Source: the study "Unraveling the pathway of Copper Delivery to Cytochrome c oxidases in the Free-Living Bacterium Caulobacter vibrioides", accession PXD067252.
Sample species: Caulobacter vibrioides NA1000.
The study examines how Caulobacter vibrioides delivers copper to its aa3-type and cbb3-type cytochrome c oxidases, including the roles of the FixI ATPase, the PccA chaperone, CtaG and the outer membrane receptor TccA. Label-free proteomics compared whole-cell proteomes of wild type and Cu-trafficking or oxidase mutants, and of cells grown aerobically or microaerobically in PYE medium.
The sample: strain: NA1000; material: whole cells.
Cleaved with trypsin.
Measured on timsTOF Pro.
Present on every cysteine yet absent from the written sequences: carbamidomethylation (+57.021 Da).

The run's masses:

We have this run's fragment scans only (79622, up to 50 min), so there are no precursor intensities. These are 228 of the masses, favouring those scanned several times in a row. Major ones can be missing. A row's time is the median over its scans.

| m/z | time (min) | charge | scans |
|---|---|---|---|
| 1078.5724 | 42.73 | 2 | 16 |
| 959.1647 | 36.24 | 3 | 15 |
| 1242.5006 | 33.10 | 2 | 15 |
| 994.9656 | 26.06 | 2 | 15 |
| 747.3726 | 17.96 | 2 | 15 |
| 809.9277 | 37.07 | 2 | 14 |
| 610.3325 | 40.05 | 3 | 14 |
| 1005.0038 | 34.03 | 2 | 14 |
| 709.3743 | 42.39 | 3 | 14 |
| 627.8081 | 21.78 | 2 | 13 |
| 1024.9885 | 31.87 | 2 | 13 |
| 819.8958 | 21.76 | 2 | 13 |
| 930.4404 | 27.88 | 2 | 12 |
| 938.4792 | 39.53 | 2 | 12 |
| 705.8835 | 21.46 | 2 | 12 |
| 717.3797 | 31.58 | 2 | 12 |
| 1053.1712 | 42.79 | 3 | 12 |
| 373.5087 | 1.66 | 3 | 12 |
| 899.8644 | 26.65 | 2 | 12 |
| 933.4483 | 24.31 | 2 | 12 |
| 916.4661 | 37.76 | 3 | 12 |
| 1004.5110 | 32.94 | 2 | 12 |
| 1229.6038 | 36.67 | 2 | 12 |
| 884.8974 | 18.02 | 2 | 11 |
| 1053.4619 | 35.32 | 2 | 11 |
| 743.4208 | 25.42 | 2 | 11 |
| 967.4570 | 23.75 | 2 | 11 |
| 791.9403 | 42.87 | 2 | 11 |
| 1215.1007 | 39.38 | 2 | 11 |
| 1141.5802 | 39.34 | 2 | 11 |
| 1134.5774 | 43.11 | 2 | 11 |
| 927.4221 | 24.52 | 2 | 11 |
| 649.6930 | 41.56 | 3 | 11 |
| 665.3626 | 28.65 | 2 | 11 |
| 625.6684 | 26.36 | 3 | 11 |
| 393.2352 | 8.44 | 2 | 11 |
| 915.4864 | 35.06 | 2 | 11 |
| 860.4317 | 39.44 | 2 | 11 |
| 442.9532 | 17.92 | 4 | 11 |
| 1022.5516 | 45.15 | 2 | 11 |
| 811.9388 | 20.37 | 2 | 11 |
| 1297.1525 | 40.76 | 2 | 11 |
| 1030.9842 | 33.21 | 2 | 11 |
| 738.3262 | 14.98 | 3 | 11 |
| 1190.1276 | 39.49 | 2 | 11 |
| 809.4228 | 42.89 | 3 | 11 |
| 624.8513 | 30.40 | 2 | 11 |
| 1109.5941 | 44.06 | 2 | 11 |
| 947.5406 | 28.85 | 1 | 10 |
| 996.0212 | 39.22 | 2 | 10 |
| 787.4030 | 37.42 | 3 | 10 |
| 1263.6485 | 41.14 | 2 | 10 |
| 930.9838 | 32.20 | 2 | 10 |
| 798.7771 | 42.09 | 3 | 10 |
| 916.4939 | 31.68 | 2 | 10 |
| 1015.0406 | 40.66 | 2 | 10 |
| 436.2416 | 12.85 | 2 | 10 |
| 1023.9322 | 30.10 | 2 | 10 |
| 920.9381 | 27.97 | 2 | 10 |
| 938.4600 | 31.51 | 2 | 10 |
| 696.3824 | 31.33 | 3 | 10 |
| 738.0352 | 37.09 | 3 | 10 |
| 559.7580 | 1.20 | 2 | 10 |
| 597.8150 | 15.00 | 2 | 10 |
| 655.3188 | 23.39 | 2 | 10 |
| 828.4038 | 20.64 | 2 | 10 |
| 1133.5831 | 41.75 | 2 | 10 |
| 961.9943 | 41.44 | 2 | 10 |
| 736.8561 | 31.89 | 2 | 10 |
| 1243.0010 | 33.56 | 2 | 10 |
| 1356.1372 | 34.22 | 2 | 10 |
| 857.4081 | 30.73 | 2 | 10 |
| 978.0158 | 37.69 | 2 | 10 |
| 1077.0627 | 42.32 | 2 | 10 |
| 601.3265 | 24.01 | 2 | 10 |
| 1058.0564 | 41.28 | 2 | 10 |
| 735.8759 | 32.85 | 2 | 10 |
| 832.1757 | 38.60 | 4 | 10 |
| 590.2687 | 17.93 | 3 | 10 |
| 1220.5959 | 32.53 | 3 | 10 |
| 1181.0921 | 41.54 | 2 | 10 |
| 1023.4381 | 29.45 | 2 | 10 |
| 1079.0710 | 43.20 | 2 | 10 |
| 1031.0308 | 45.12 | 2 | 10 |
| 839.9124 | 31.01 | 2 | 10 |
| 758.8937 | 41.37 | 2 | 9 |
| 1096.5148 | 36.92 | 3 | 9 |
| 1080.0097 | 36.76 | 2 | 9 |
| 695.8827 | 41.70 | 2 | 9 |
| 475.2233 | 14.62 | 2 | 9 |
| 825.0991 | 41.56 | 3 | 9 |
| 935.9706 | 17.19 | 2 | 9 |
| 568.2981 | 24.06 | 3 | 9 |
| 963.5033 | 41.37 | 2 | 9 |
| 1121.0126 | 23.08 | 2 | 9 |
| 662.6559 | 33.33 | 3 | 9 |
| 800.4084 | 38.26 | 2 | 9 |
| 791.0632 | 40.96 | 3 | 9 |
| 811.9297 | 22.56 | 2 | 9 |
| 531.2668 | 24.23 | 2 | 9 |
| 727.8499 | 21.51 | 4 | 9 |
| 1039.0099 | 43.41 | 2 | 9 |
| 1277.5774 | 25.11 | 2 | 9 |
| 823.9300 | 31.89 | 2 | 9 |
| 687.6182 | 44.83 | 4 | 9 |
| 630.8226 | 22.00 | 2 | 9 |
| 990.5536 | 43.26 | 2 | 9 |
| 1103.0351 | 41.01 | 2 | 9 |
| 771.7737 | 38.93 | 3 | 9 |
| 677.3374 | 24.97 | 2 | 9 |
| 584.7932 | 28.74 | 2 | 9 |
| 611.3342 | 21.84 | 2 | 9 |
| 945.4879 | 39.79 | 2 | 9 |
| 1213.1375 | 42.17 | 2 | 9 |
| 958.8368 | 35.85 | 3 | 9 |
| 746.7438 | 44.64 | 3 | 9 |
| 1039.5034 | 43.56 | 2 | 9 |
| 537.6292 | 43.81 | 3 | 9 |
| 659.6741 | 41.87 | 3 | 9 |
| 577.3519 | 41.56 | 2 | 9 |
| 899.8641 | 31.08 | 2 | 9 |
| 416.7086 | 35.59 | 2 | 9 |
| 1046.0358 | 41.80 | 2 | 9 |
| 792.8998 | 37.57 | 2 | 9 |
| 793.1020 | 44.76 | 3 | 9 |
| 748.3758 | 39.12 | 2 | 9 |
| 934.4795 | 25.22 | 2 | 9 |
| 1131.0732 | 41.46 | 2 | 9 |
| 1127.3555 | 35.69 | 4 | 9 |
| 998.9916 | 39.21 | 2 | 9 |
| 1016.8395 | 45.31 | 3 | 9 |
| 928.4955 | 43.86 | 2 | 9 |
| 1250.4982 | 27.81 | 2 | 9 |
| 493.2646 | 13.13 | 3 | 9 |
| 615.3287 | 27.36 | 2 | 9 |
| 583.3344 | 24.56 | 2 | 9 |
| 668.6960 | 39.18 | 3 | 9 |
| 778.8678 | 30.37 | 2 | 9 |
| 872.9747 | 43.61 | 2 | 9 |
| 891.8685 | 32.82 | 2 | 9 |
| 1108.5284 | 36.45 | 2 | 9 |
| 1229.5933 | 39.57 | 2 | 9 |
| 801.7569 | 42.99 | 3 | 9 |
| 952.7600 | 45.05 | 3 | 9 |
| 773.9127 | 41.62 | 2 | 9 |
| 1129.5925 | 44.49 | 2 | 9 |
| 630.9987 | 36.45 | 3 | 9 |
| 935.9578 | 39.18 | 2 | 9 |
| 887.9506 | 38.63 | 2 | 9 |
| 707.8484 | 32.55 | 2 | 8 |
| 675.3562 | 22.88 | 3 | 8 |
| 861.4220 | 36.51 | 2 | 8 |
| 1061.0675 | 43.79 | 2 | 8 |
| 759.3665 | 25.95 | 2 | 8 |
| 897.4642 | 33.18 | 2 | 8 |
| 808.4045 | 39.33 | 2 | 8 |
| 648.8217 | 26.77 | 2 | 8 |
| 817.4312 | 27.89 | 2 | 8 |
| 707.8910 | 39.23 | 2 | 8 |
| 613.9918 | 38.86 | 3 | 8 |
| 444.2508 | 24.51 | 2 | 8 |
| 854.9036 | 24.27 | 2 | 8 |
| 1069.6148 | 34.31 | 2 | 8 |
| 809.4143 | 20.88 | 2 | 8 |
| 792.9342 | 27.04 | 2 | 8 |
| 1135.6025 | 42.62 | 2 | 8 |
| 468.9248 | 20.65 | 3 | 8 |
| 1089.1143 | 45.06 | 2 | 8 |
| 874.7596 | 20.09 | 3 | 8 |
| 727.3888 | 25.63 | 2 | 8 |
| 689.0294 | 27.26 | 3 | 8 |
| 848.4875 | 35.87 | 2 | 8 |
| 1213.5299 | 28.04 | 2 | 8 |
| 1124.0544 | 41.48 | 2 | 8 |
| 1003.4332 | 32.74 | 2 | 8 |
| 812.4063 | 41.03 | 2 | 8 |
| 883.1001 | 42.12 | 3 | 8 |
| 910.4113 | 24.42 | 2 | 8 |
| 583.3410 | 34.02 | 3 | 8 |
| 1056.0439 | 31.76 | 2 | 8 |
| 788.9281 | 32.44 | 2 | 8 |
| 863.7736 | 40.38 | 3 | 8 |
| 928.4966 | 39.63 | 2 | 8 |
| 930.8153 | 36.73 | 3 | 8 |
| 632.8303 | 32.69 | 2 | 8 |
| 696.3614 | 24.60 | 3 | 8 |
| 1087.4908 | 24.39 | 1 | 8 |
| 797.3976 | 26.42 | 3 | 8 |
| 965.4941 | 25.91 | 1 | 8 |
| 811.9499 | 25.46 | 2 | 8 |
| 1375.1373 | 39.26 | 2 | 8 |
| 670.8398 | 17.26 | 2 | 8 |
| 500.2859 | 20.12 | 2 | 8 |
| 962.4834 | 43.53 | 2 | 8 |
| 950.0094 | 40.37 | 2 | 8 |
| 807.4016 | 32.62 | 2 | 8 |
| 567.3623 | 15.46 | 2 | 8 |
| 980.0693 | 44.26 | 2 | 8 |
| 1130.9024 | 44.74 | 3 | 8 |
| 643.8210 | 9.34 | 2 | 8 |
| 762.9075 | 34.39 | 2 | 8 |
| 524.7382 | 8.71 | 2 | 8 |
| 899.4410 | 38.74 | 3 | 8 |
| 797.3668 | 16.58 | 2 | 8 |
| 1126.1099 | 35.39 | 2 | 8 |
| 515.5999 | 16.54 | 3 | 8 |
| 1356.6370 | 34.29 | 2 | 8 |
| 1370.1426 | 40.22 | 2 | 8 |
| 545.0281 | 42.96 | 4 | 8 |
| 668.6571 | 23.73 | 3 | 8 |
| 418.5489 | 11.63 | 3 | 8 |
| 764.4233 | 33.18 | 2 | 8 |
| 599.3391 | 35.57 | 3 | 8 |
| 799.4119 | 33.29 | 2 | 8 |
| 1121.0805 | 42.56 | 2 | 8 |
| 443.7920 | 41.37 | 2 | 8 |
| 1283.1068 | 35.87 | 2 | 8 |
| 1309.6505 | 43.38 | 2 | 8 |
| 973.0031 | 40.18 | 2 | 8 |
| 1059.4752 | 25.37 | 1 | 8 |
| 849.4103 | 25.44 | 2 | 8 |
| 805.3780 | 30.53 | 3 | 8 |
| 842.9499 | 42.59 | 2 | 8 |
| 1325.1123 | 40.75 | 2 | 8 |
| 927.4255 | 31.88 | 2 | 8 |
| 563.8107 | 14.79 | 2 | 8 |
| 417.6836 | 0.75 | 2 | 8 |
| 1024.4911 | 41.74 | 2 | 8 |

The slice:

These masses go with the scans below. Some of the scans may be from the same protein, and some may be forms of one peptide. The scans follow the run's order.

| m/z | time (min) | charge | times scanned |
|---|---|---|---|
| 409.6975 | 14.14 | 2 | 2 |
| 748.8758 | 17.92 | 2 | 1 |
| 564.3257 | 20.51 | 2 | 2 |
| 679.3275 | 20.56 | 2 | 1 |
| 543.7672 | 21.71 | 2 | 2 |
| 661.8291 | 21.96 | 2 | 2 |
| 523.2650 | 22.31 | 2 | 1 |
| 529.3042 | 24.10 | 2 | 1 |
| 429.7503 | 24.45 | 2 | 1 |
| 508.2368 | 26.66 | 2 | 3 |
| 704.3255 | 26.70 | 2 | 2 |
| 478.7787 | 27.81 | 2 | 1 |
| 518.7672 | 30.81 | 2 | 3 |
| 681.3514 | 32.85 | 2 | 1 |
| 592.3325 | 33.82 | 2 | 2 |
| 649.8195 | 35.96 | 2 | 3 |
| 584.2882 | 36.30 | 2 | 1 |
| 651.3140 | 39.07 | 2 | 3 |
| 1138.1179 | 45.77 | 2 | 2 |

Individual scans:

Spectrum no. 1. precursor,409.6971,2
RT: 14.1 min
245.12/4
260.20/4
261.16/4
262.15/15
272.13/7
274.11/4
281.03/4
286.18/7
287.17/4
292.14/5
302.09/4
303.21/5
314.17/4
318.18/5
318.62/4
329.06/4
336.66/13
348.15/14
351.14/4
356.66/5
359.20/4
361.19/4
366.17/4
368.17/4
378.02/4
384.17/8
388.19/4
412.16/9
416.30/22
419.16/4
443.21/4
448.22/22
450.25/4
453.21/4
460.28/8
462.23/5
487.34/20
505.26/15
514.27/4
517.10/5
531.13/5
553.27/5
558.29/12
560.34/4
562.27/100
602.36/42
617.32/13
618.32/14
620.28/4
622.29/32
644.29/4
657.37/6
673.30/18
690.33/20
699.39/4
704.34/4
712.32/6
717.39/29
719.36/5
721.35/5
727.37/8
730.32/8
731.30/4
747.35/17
Peaks accounted for:
* 262.15 = y(2) +SR
* 448.22 = y(3) +W
* 505.26 = y(4) +G
* 562.27 = y(5) +G
* 690.33 = y(6) +Q
* 747.35 = y(7) +G
* 644.29 = b(7)
* 245.12 = y(2)-NH3
* 673.30 = y(6)-NH3
* 336.66 = y(6)-H2O++
* 730.32 = y(7)-NH3
Call: AGQGGWSR
Estimated probability: 99%

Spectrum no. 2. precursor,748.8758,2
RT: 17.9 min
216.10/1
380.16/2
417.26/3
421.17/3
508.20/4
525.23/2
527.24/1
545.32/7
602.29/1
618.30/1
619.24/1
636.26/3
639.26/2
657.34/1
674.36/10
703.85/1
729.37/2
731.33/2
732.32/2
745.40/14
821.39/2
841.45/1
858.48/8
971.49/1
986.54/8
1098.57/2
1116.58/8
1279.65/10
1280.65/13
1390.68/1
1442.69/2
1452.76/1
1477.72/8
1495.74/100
Peaks accounted for: none made
Call: none found
Seems to contain ions of: SQYEQLAEQNRK [z=2] - b(2) 216.10, y(3) 417.26, b(4) 508.20, y(4) 545.32, b(5) 636.26, y(5) 674.36, y(6) 745.40, y(7) 858.48, y(8) 986.54

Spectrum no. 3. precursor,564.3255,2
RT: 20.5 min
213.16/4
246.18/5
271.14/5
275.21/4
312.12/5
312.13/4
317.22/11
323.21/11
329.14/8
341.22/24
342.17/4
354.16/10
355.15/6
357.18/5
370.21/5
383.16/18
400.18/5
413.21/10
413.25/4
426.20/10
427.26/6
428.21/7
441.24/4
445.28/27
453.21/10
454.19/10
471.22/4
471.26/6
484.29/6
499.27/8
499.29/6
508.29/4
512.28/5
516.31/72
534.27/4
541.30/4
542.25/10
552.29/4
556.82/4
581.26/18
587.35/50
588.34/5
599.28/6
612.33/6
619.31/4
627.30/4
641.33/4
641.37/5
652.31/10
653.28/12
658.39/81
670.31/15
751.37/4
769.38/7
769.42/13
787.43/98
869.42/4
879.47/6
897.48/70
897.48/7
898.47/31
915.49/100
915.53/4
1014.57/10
Peaks accounted for:
* 246.18 = y(2) +VK
* 317.22 = y(3) +A
* 445.28 = y(4) +Q
* 516.31 = y(5) +A
* 587.35 = y(6) +A
* 658.39 = y(7) +A
* 787.43 = y(8) +E
* 915.49 = y(9) +Q
* 1014.57 = y(10) +V
* 213.16 = b(2) +IV
* 341.22 = b(3) +Q
* 541.30 = b(5) +EA
* 612.33 = b(6) +A
* 427.26 = y(4)-H2O
* 499.29 = y(5)-NH3
* 641.37 = y(7)-NH3
* 769.42 = y(8)-H2O
* 897.48 = y(9)-H2O
* 898.47 = y(9)-NH3
* 499.27 = y(10)-NH3++
* 323.21 = b(3)-H2O
* 271.14 = int. AAQ
* 329.14 = int. QEA
* 357.18 = int. VQE
* 370.21 = int. AQAV
* 400.18 = int. QEAA
* 428.21 = int. VQEA
Call: IVQEAAAQAVK
Estimated probability: 99%

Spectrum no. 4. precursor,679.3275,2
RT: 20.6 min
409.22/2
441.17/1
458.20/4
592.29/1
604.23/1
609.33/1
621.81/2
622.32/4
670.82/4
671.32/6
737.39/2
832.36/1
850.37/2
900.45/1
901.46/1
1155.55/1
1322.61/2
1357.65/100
Peaks accounted for:
* 409.22 = y(3) +YAR
* 609.33 = y(5) +TV
* 737.39 = y(6) +Q
* 900.45 = y(7) +Y
* 621.81 = y(10)++ +RAD
* 458.20 = b(4)
* 850.37 = b(7) +YQT
* 441.17 = b(4)-NH3
* 604.23 = b(5)-NH3
* 832.36 = b(7)-H2O
* 670.82 = parent-NH3++
* 671.32 = parent-NH3++ isotope
* 901.46 = y(7) isotope
Call: DRADYQTVYAR
Estimated probability: 99%

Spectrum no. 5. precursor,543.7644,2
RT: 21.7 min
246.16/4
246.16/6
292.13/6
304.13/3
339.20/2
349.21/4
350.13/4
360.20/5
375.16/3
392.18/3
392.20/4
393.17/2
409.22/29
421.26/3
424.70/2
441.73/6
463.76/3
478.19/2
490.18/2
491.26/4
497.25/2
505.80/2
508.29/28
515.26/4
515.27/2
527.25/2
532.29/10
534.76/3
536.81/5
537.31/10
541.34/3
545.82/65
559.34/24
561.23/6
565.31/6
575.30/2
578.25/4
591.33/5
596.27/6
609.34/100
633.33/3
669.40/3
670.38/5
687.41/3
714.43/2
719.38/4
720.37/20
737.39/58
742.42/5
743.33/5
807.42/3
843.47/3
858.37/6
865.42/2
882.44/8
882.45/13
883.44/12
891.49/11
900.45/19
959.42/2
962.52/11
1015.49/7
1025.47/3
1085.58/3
Compared with scan 4, this peptide measures about 271.13 Da lighter. The peaks in common include scan 4's y(3), y(5), y(6) and y(7).
Peaks accounted for:
* 246.16 = y(2) +AR
* 409.22 = y(3) +Y
* 508.29 = y(4) +V
* 609.34 = y(5) +T
* 737.39 = y(6) +Q
* 900.45 = y(7) +Y
* 1015.49 = y(8) +D
* 350.13 = b(3) +ADY
* 478.19 = b(4) +Q
* 392.20 = y(3)-NH3
* 491.26 = y(4)-NH3
* 591.33 = y(5)-H2O
* 719.38 = y(6)-H2O
* 720.37 = y(6)-NH3
* 360.20 = y(6)-H2O++
* 882.45 = y(7)-H2O
* 441.73 = y(7)-H2O++
* 561.23 = b(5)-H2O
* 534.76 = parent-H2O++
* 292.13 = int. YQ
Call: ADYQTVYAR
Estimated probability: 99%

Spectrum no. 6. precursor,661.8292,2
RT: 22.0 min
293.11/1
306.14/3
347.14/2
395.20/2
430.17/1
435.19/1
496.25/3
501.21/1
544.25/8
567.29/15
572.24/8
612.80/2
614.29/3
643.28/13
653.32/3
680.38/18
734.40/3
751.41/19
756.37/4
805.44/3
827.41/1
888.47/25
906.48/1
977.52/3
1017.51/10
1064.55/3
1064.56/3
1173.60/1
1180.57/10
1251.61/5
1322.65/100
Peaks accounted for:
* 395.20 = y(3) +GYR
* 496.25 = y(4) +T
* 567.29 = y(5) +A
* 680.38 = y(6) +I
* 751.41 = y(7) +A
* 888.47 = y(8) +H
* 1017.51 = y(9) +E
* 1180.57 = y(10) +Y
* 1251.61 = y(11) +A
* 306.14 = b(3) +AAY
* 435.19 = b(4) +E
* 572.24 = b(5) +H
* 643.28 = b(6) +A
* 756.37 = b(7) +I
* 827.41 = b(8) +A
* 544.25 = a(5)
* 1322.65 = parent
* 293.11 = int. YE
* 430.17 = int. YEH
* 501.21 = int. AYEH
Call: AAYEHAIATGYR
Estimated probability: 99%
Apparently also in the isolation window: MQSATASSLNSVK [z=2] - b(3) 347.14, y(7) 734.40, y(8) 805.44, y(10) 977.52, y(11) 1064.56

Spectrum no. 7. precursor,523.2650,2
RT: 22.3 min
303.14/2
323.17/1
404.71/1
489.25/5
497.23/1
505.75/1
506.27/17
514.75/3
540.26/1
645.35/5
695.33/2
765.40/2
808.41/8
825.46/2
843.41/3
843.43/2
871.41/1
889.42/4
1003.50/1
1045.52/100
Peaks accounted for:
* 506.27 = y(4)
* 540.26 = b(4)
* 871.41 = b(7) +PSF
* 489.25 = y(4)-NH3
* 645.35 = y(5)-NH3
* 323.17 = y(5)-NH3++
* 808.41 = y(6)-NH3
* 404.71 = y(6)-NH3++
* 843.41 = a(7)
* 514.75 = parent-NH3++
* 1045.52 = parent
Call: GYYRPSFR
Estimated probability: 90%

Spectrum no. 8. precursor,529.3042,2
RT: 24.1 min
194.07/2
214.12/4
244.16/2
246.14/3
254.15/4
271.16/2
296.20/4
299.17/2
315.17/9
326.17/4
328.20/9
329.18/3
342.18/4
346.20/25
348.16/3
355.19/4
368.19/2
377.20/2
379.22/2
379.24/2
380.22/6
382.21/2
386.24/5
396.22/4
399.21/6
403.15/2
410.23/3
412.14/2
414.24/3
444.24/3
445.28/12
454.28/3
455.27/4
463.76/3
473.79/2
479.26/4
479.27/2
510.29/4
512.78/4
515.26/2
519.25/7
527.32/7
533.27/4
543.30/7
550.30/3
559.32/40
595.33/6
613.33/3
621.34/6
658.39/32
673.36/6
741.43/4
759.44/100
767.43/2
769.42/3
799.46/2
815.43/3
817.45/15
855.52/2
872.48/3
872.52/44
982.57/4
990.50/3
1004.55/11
Peaks accounted for:
* 346.20 = y(3) +QAK
* 445.28 = y(4) +V
* 559.32 = y(5) +N
* 658.39 = y(6) +V
* 759.44 = y(7) +T
* 380.22 = y(7)++
* 872.52 = y(8) +L
* 299.17 = b(3) +GQL
* 613.33 = b(6) +TVN
* 328.20 = y(3)-H2O
* 329.18 = y(3)-NH3
* 741.43 = y(7)-H2O
* 982.57 = y(9)-H2O
* 382.21 = b(4)-H2O
* 595.33 = b(6)-H2O
* 214.12 = int. VN
* 315.17 = int. TVN
* 342.18 = int. NVQ
* 414.24 = int. TVNV
Call: GQLTVNVQAK
Estimated probability: 99%

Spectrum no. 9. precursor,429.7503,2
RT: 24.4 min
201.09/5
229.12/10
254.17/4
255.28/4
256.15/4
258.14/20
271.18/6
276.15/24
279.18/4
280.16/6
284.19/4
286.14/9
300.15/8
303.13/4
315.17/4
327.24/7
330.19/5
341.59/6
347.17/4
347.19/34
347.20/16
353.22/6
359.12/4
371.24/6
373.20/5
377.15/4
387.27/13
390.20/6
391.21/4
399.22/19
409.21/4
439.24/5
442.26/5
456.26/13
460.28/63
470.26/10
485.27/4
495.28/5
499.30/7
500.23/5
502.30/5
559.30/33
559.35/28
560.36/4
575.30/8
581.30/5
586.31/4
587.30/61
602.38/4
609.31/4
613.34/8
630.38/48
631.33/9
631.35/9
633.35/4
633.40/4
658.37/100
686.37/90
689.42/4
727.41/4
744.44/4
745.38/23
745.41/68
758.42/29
Peaks accounted for:
* 276.15 = y(2) +EK
* 347.19 = y(3) +A
* 460.28 = y(4) +I
* 559.35 = y(5) +V
* 630.38 = y(6) +A
* 745.41 = y(7) +D
* 229.12 = b(2) +LD
* 300.15 = b(3) +A
* 399.22 = b(4) +V
* 258.14 = y(2)-H2O
* 442.26 = y(4)-H2O
* 727.41 = y(7)-H2O
* 286.14 = int. DAV
Call: LDAVIAEK
Estimated probability: 99%

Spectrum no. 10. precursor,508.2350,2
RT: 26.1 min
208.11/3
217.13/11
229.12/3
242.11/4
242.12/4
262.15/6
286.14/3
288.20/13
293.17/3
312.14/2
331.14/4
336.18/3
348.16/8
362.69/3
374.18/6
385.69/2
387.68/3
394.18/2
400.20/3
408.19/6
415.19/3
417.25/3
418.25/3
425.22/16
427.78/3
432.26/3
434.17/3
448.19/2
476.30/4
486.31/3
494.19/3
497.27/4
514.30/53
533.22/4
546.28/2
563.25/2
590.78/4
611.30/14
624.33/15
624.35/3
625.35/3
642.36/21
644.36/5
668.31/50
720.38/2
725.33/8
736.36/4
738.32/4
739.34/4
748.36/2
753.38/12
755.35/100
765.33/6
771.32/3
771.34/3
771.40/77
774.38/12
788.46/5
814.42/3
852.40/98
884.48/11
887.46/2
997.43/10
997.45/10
Peaks accounted for:
* 425.22 = y(3) +YSR
* 611.30 = y(4) +W
* 668.31 = y(5) +G
* 755.35 = y(6) +S
* 852.40 = y(7) +P
* 348.16 = b(3) +YPS
* 408.19 = y(3)-NH3
* 738.32 = y(6)-NH3
* 242.11 = int. PSG
* 331.14 = int. SGW
Call: YPSGWYSR
Estimated probability: 99%
Apparently also in the isolation window: MIEQPELR [z=2] - y(2) 288.20, y(3) 417.25, y(4) 514.30, y(5) 642.36, y(6) 771.40, y(7) 884.48

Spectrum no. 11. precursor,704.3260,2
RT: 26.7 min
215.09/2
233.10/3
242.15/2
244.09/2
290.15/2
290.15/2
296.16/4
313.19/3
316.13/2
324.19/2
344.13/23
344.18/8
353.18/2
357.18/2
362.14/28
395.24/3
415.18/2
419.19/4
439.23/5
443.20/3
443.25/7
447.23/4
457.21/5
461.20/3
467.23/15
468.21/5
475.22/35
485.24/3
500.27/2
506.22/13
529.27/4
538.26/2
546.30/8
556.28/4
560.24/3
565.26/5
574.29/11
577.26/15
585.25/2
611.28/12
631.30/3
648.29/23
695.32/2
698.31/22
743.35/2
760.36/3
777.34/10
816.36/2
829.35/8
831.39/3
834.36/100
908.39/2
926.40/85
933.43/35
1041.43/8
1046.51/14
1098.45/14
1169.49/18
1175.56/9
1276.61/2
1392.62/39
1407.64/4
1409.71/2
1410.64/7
Peaks accounted for:
* 290.15 = y(2) +DR
* 419.19 = y(3) +E
* 506.22 = y(4) +S
* 577.26 = y(5) +A
* 648.29 = y(6) +A
* 777.34 = y(7) +E
* 834.36 = y(8) +G
* 933.43 = y(9) +V
* 1046.51 = y(10) +L
* 1175.56 = y(11) +E
* 1276.61 = y(12) +T
* 233.10 = b(2) +MT
* 362.14 = b(3) +E
* 475.22 = b(4) +L
* 574.29 = b(5) +V
* 760.36 = b(7) +GE
* 831.39 = b(8) +A
* 316.13 = y(6)-NH3++
* 816.36 = y(8)-H2O
* 215.09 = b(2)-H2O
* 344.13 = b(3)-H2O
* 457.21 = b(4)-H2O
* 556.28 = b(5)-H2O
* 447.23 = a(4)
* 546.30 = a(5)
* 695.32 = parent-H2O++
* 1407.64 = parent
* 344.18 = int. TEL
* 357.18 = int. VGEA
* 443.25 = int. TELV
Call: MTELVGEAASEDR
Estimated probability: 99%

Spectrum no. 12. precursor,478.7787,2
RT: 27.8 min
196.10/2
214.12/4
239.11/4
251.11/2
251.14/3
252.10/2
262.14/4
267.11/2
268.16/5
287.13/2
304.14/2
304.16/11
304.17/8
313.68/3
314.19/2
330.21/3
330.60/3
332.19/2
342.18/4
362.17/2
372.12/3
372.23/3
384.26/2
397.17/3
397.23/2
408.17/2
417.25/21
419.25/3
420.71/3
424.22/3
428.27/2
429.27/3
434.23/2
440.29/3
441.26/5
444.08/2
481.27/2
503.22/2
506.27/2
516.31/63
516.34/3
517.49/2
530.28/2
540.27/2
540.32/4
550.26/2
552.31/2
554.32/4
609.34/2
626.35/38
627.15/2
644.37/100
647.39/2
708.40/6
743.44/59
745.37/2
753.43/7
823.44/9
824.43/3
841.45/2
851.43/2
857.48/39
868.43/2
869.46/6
Peaks accounted for:
* 304.17 = y(2) +ER
* 417.25 = y(3) +L
* 516.31 = y(4) +V
* 644.37 = y(5) +Q
* 743.44 = y(6) +V
* 372.23 = y(6)++
* 857.48 = y(7) +N
* 214.12 = b(2) +VN
* 540.32 = b(5) +VQV
* 287.13 = y(2)-NH3
* 313.68 = y(5)-H2O++
* 196.10 = b(2)-H2O
* 424.22 = b(4)-NH3
* 342.18 = int. NVQ
Call: VNVQVLER
Estimated probability: 99%

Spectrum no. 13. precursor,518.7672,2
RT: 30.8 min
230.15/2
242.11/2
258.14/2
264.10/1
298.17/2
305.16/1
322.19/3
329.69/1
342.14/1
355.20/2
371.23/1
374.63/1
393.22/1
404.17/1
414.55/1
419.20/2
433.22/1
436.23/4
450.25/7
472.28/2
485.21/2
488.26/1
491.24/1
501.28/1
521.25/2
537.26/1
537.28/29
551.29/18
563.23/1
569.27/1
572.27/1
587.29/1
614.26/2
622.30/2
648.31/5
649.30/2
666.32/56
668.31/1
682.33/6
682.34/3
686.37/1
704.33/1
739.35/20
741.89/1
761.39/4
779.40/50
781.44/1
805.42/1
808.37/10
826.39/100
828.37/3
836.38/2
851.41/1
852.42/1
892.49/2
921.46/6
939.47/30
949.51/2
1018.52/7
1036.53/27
Peaks accounted for:
* 393.22 = y(3) +FAR
* 450.25 = y(4) +G
* 551.29 = y(5) +T
* 682.33 = y(6) +M
* 739.35 = y(7) +G
* 826.39 = y(8) +S
* 939.47 = y(9) +L
* 298.17 = b(3) +PLS
* 355.20 = b(4) +G
* 433.22 = y(4)-NH3
* 808.37 = y(8)-H2O
* 921.46 = y(9)-H2O
* 569.27 = b(6)-H2O
* 1036.53 = parent
Call: PLSGMTGFAR
Estimated probability: 98%
Apparently also in the isolation window: SGIIETNFR [z=2] - y(2) 322.19, b(4) 371.23, y(3) 436.23, y(4) 537.28, y(5) 666.32, y(6) 779.40, y(7) 892.49, y(8) 949.51

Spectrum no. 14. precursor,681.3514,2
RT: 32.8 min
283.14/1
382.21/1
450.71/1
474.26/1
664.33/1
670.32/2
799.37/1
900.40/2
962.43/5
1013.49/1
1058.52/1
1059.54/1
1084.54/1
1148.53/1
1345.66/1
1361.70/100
Peaks accounted for:
* 474.26 = y(4)
* 1058.52 = y(10)
* 1361.70 = parent
Call: FRGPPGFEGLER
Estimated probability: 60%
Runners-up: another sequence or form, probability 40%
Apparently also in the isolation window: AAASVYEMGSTFK [z=2] - y(6) 670.32, y(7) 799.37, y(8) 962.43, y(10) 1148.53

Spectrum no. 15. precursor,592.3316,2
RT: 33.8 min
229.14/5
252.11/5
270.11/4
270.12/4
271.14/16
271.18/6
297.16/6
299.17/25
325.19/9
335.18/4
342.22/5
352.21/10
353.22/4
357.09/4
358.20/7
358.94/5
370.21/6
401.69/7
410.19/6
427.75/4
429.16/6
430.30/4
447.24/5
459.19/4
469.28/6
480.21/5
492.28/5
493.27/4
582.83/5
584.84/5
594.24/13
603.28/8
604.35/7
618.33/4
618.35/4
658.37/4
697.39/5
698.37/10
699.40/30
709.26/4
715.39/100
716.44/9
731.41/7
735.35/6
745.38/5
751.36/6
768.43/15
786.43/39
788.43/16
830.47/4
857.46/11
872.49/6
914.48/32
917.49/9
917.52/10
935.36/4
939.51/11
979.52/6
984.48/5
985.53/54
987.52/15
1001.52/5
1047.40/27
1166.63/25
Peaks accounted for:
* 618.33 = y(5)
* 715.39 = y(6) +P
* 358.20 = y(6)++
* 786.43 = y(7) +A
* 857.46 = y(8) +A
* 914.48 = y(9) +G
* 985.53 = y(10) +A
* 493.27 = y(10)++
* 469.28 = b(6)
* 697.39 = y(6)-H2O
* 698.37 = y(6)-NH3
* 768.43 = y(7)-H2O
* 271.14 = int. AGAA
* 297.16 = int. GAAP
* 299.17 = int. VAGA
Call: VVAGAAPGSLWR
Estimated probability: 99%

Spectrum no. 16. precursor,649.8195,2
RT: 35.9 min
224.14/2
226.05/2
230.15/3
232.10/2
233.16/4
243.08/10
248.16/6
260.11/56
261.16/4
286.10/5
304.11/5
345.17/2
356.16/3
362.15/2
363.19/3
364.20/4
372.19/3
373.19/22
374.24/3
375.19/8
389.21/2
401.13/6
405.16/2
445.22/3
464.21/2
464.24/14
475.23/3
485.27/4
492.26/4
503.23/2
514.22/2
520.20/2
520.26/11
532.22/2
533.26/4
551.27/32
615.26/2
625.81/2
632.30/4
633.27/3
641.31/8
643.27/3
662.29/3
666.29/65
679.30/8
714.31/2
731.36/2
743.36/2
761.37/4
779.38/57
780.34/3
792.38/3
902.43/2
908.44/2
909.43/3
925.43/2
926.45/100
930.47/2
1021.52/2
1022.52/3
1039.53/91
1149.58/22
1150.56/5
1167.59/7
Peaks accounted for:
* 248.16 = y(2) +TK
* 363.19 = y(3) +D
* 464.24 = y(4) +T
* 551.27 = y(5) +S
* 666.29 = y(6) +D
* 779.38 = y(7) +L
* 926.45 = y(8) +F
* 1039.53 = y(9) +I
* 1167.59 = y(10) +Q
* 260.11 = b(2) +MQ
* 373.19 = b(3) +I
* 520.26 = b(4) +F
* 230.15 = y(2)-H2O
* 345.17 = y(3)-H2O
* 533.26 = y(5)-H2O
* 761.37 = y(7)-H2O
* 908.44 = y(8)-H2O
* 1021.52 = y(9)-H2O
* 1149.58 = y(10)-H2O
* 1150.56 = y(10)-NH3
* 243.08 = b(2)-NH3
* 356.16 = b(3)-NH3
* 503.23 = b(4)-NH3
* 641.31 = parent-NH3++
* 233.16 = int. IF-CO
* 261.16 = int. IF
* 286.10 = int. DST-H2O
* 304.11 = int. DST
* 405.16 = int. STDT
Call: MQIFLDSTDTK
Estimated probability: 99%

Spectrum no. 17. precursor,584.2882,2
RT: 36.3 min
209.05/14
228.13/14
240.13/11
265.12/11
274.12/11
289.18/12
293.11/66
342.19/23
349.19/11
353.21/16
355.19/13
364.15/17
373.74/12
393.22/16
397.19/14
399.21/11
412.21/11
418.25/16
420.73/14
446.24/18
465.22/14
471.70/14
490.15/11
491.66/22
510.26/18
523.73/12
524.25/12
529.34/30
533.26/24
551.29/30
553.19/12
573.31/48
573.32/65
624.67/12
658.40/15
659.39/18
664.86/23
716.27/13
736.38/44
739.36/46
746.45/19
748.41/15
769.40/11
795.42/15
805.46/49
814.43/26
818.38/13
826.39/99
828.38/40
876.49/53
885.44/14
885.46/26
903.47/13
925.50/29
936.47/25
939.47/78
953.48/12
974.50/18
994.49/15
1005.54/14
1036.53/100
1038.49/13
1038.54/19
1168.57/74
Relative to scan 13, this peptide measures about 131.04 Da heavier. The peaks in common include that scan's y(3), y(5), y(7), y(8) and y(9).
Peaks accounted for:
* 393.22 = y(3) +FAR
* 551.29 = y(5) +TG
* 739.36 = y(7) +GM
* 826.39 = y(8) +S
* 939.47 = y(9) +L
* 1036.53 = y(10) +P
* 342.19 = b(3) +MPL
* 510.26 = y(10)-NH3++
Call: MPLSGMTGFAR
Estimated probability: 99%
Apparently also in the isolation window: YEAFEAAVLR [z=2] - b(2) 293.11, b(3) 364.15, y(5) 529.34, y(7) 805.46, y(8) 876.49, b(9) 994.49, y(9) 1005.54

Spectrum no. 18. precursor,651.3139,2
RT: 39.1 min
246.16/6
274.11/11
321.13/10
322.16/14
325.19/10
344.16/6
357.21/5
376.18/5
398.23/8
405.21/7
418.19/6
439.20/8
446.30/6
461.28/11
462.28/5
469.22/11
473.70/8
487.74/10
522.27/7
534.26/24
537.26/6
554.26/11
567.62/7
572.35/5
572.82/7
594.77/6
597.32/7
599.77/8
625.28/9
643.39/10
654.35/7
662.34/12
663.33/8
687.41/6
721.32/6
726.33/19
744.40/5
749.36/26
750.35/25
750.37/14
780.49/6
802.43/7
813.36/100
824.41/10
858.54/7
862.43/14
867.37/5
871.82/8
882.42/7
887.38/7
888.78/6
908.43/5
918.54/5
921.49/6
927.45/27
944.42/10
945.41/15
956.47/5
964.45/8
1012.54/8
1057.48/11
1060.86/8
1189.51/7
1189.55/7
Peaks accounted for:
* 322.16 = y(2) +M[Oxidation]R
* 469.22 = y(3) +F
* 726.33 = y(5) +QE
* 813.36 = y(6) +S
* 537.26 = y(8)++ +FL
* 594.77 = y(9)++ +D
* 534.26 = y(4)-CH4SO
* 749.36 = y(6)-CH4SO
* 908.43 = y(7)-H2O
Call: LDFLSQEFM[Oxidation]R
Estimated probability: 99%

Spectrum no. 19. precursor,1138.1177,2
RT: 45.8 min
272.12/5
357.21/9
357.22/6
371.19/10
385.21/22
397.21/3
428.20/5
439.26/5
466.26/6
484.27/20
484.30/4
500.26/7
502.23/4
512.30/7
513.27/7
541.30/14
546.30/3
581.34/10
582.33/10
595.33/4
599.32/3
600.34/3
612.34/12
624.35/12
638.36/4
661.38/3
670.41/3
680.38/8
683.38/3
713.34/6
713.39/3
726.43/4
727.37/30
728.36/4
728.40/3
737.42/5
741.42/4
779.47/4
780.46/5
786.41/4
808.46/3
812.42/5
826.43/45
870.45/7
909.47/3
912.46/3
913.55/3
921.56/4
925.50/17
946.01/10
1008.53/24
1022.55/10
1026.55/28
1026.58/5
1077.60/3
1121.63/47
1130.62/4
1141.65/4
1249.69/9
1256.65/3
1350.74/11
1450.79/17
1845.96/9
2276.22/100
Peaks accounted for:
* 1249.69 = y(11)
* 1350.74 = y(12) +T
* 946.01 = y(18)++
* 272.12 = b(3) +EAA
* 385.21 = b(4) +I
* 484.27 = b(5) +V
* 541.30 = b(6) +G
* 612.34 = b(7) +A
* 727.37 = b(8) +D
* 826.43 = b(9) +V
* 925.50 = b(10) +V
* 1026.55 = b(11) +T
* 466.26 = b(5)-H2O
* 1008.53 = b(11)-H2O
* 1121.63 = b(12)-H2O
* 599.32 = int. PPAVFS
Call: EAAIVGADVVTIPPAVFSDLYK
Estimated probability: 85%
Runners-up: another sequence or form, probability 15%

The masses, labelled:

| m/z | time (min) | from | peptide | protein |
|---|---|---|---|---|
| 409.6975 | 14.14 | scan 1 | AGQGGWSR | Nickel/cobalt transporter regulator (A0A0H3C9T6) |
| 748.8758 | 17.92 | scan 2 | unlabelled | - |
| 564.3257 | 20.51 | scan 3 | IVQEAAAQAVK | YicC-family protein (A0A0H3C858) |
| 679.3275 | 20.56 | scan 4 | DRADYQTVYAR | queA |
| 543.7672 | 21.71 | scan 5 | ADYQTVYAR | queA |
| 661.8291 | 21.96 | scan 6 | AAYEHAIATGYR | queA |
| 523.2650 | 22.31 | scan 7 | GYYRPSFR | Nickel/cobalt transporter regulator (A0A0H3C9T6) |
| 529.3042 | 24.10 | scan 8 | GQLTVNVQAK | YicC-family protein (A0A0H3C858) |
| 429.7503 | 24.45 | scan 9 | LDAVIAEK | queA |
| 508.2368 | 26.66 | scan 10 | YPSGWYSR | Nickel/cobalt transporter regulator (A0A0H3C9T6) |
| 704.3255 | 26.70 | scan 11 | MTELVGEAASEDR | YicC-family protein (A0A0H3C858) |
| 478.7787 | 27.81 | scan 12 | VNVQVLER | YicC-family protein (A0A0H3C858) |
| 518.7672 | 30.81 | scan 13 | PLSGMTGFAR | YicC-family protein (A0A0H3C858) |
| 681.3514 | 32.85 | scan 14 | FRGPPGFEGLER (uncertain) | YicC-family protein (A0A0H3C858), if the peptide is right |
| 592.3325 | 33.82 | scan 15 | VVAGAAPGSLWR | Alanine racemase (A0A0H3CCM6) |
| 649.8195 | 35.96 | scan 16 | MQIFLDSTDTK | tal |
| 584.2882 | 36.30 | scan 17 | MPLSGMTGFAR | YicC-family protein (A0A0H3C858) |
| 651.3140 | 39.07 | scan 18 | LDFLSQEFM[Oxidation]R | YicC-family protein (A0A0H3C858) |
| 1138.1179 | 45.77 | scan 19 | EAAIVGADVVTIPPAVFSDLYK | tal |

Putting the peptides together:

- Scans 1, 7 and 10: 3 peptides of Nickel/cobalt transporter regulator (CCNA_02205, A0A0H3C9T6). These scans cover residues 70-77, 231-238 and 250-257 of its 318 residues.
- Scans 3, 8, 11, 12, 13, 17 and 18: 7 peptides of YicC-family protein (CCNA_01752, A0A0H3C858). These scans cover residues 1-11, 61-70, 80-87, 194-217 and 248-257 of its 293 residues. Scan 14 may belong here too.
- Scans 4, 5, 6 and 9: 4 peptides of S-adenosylmethionine:tRNA ribosyltransferase-isomerase (queA, B8GVF3). These scans cover residues 130-137, 180-190 and 339-350 of its 366 residues.
- Scans 16 and 19: 2 peptides of Probable transaldolase (tal, B8H6D3). These scans cover residues 1-11 and 173-194 of its 217 residues.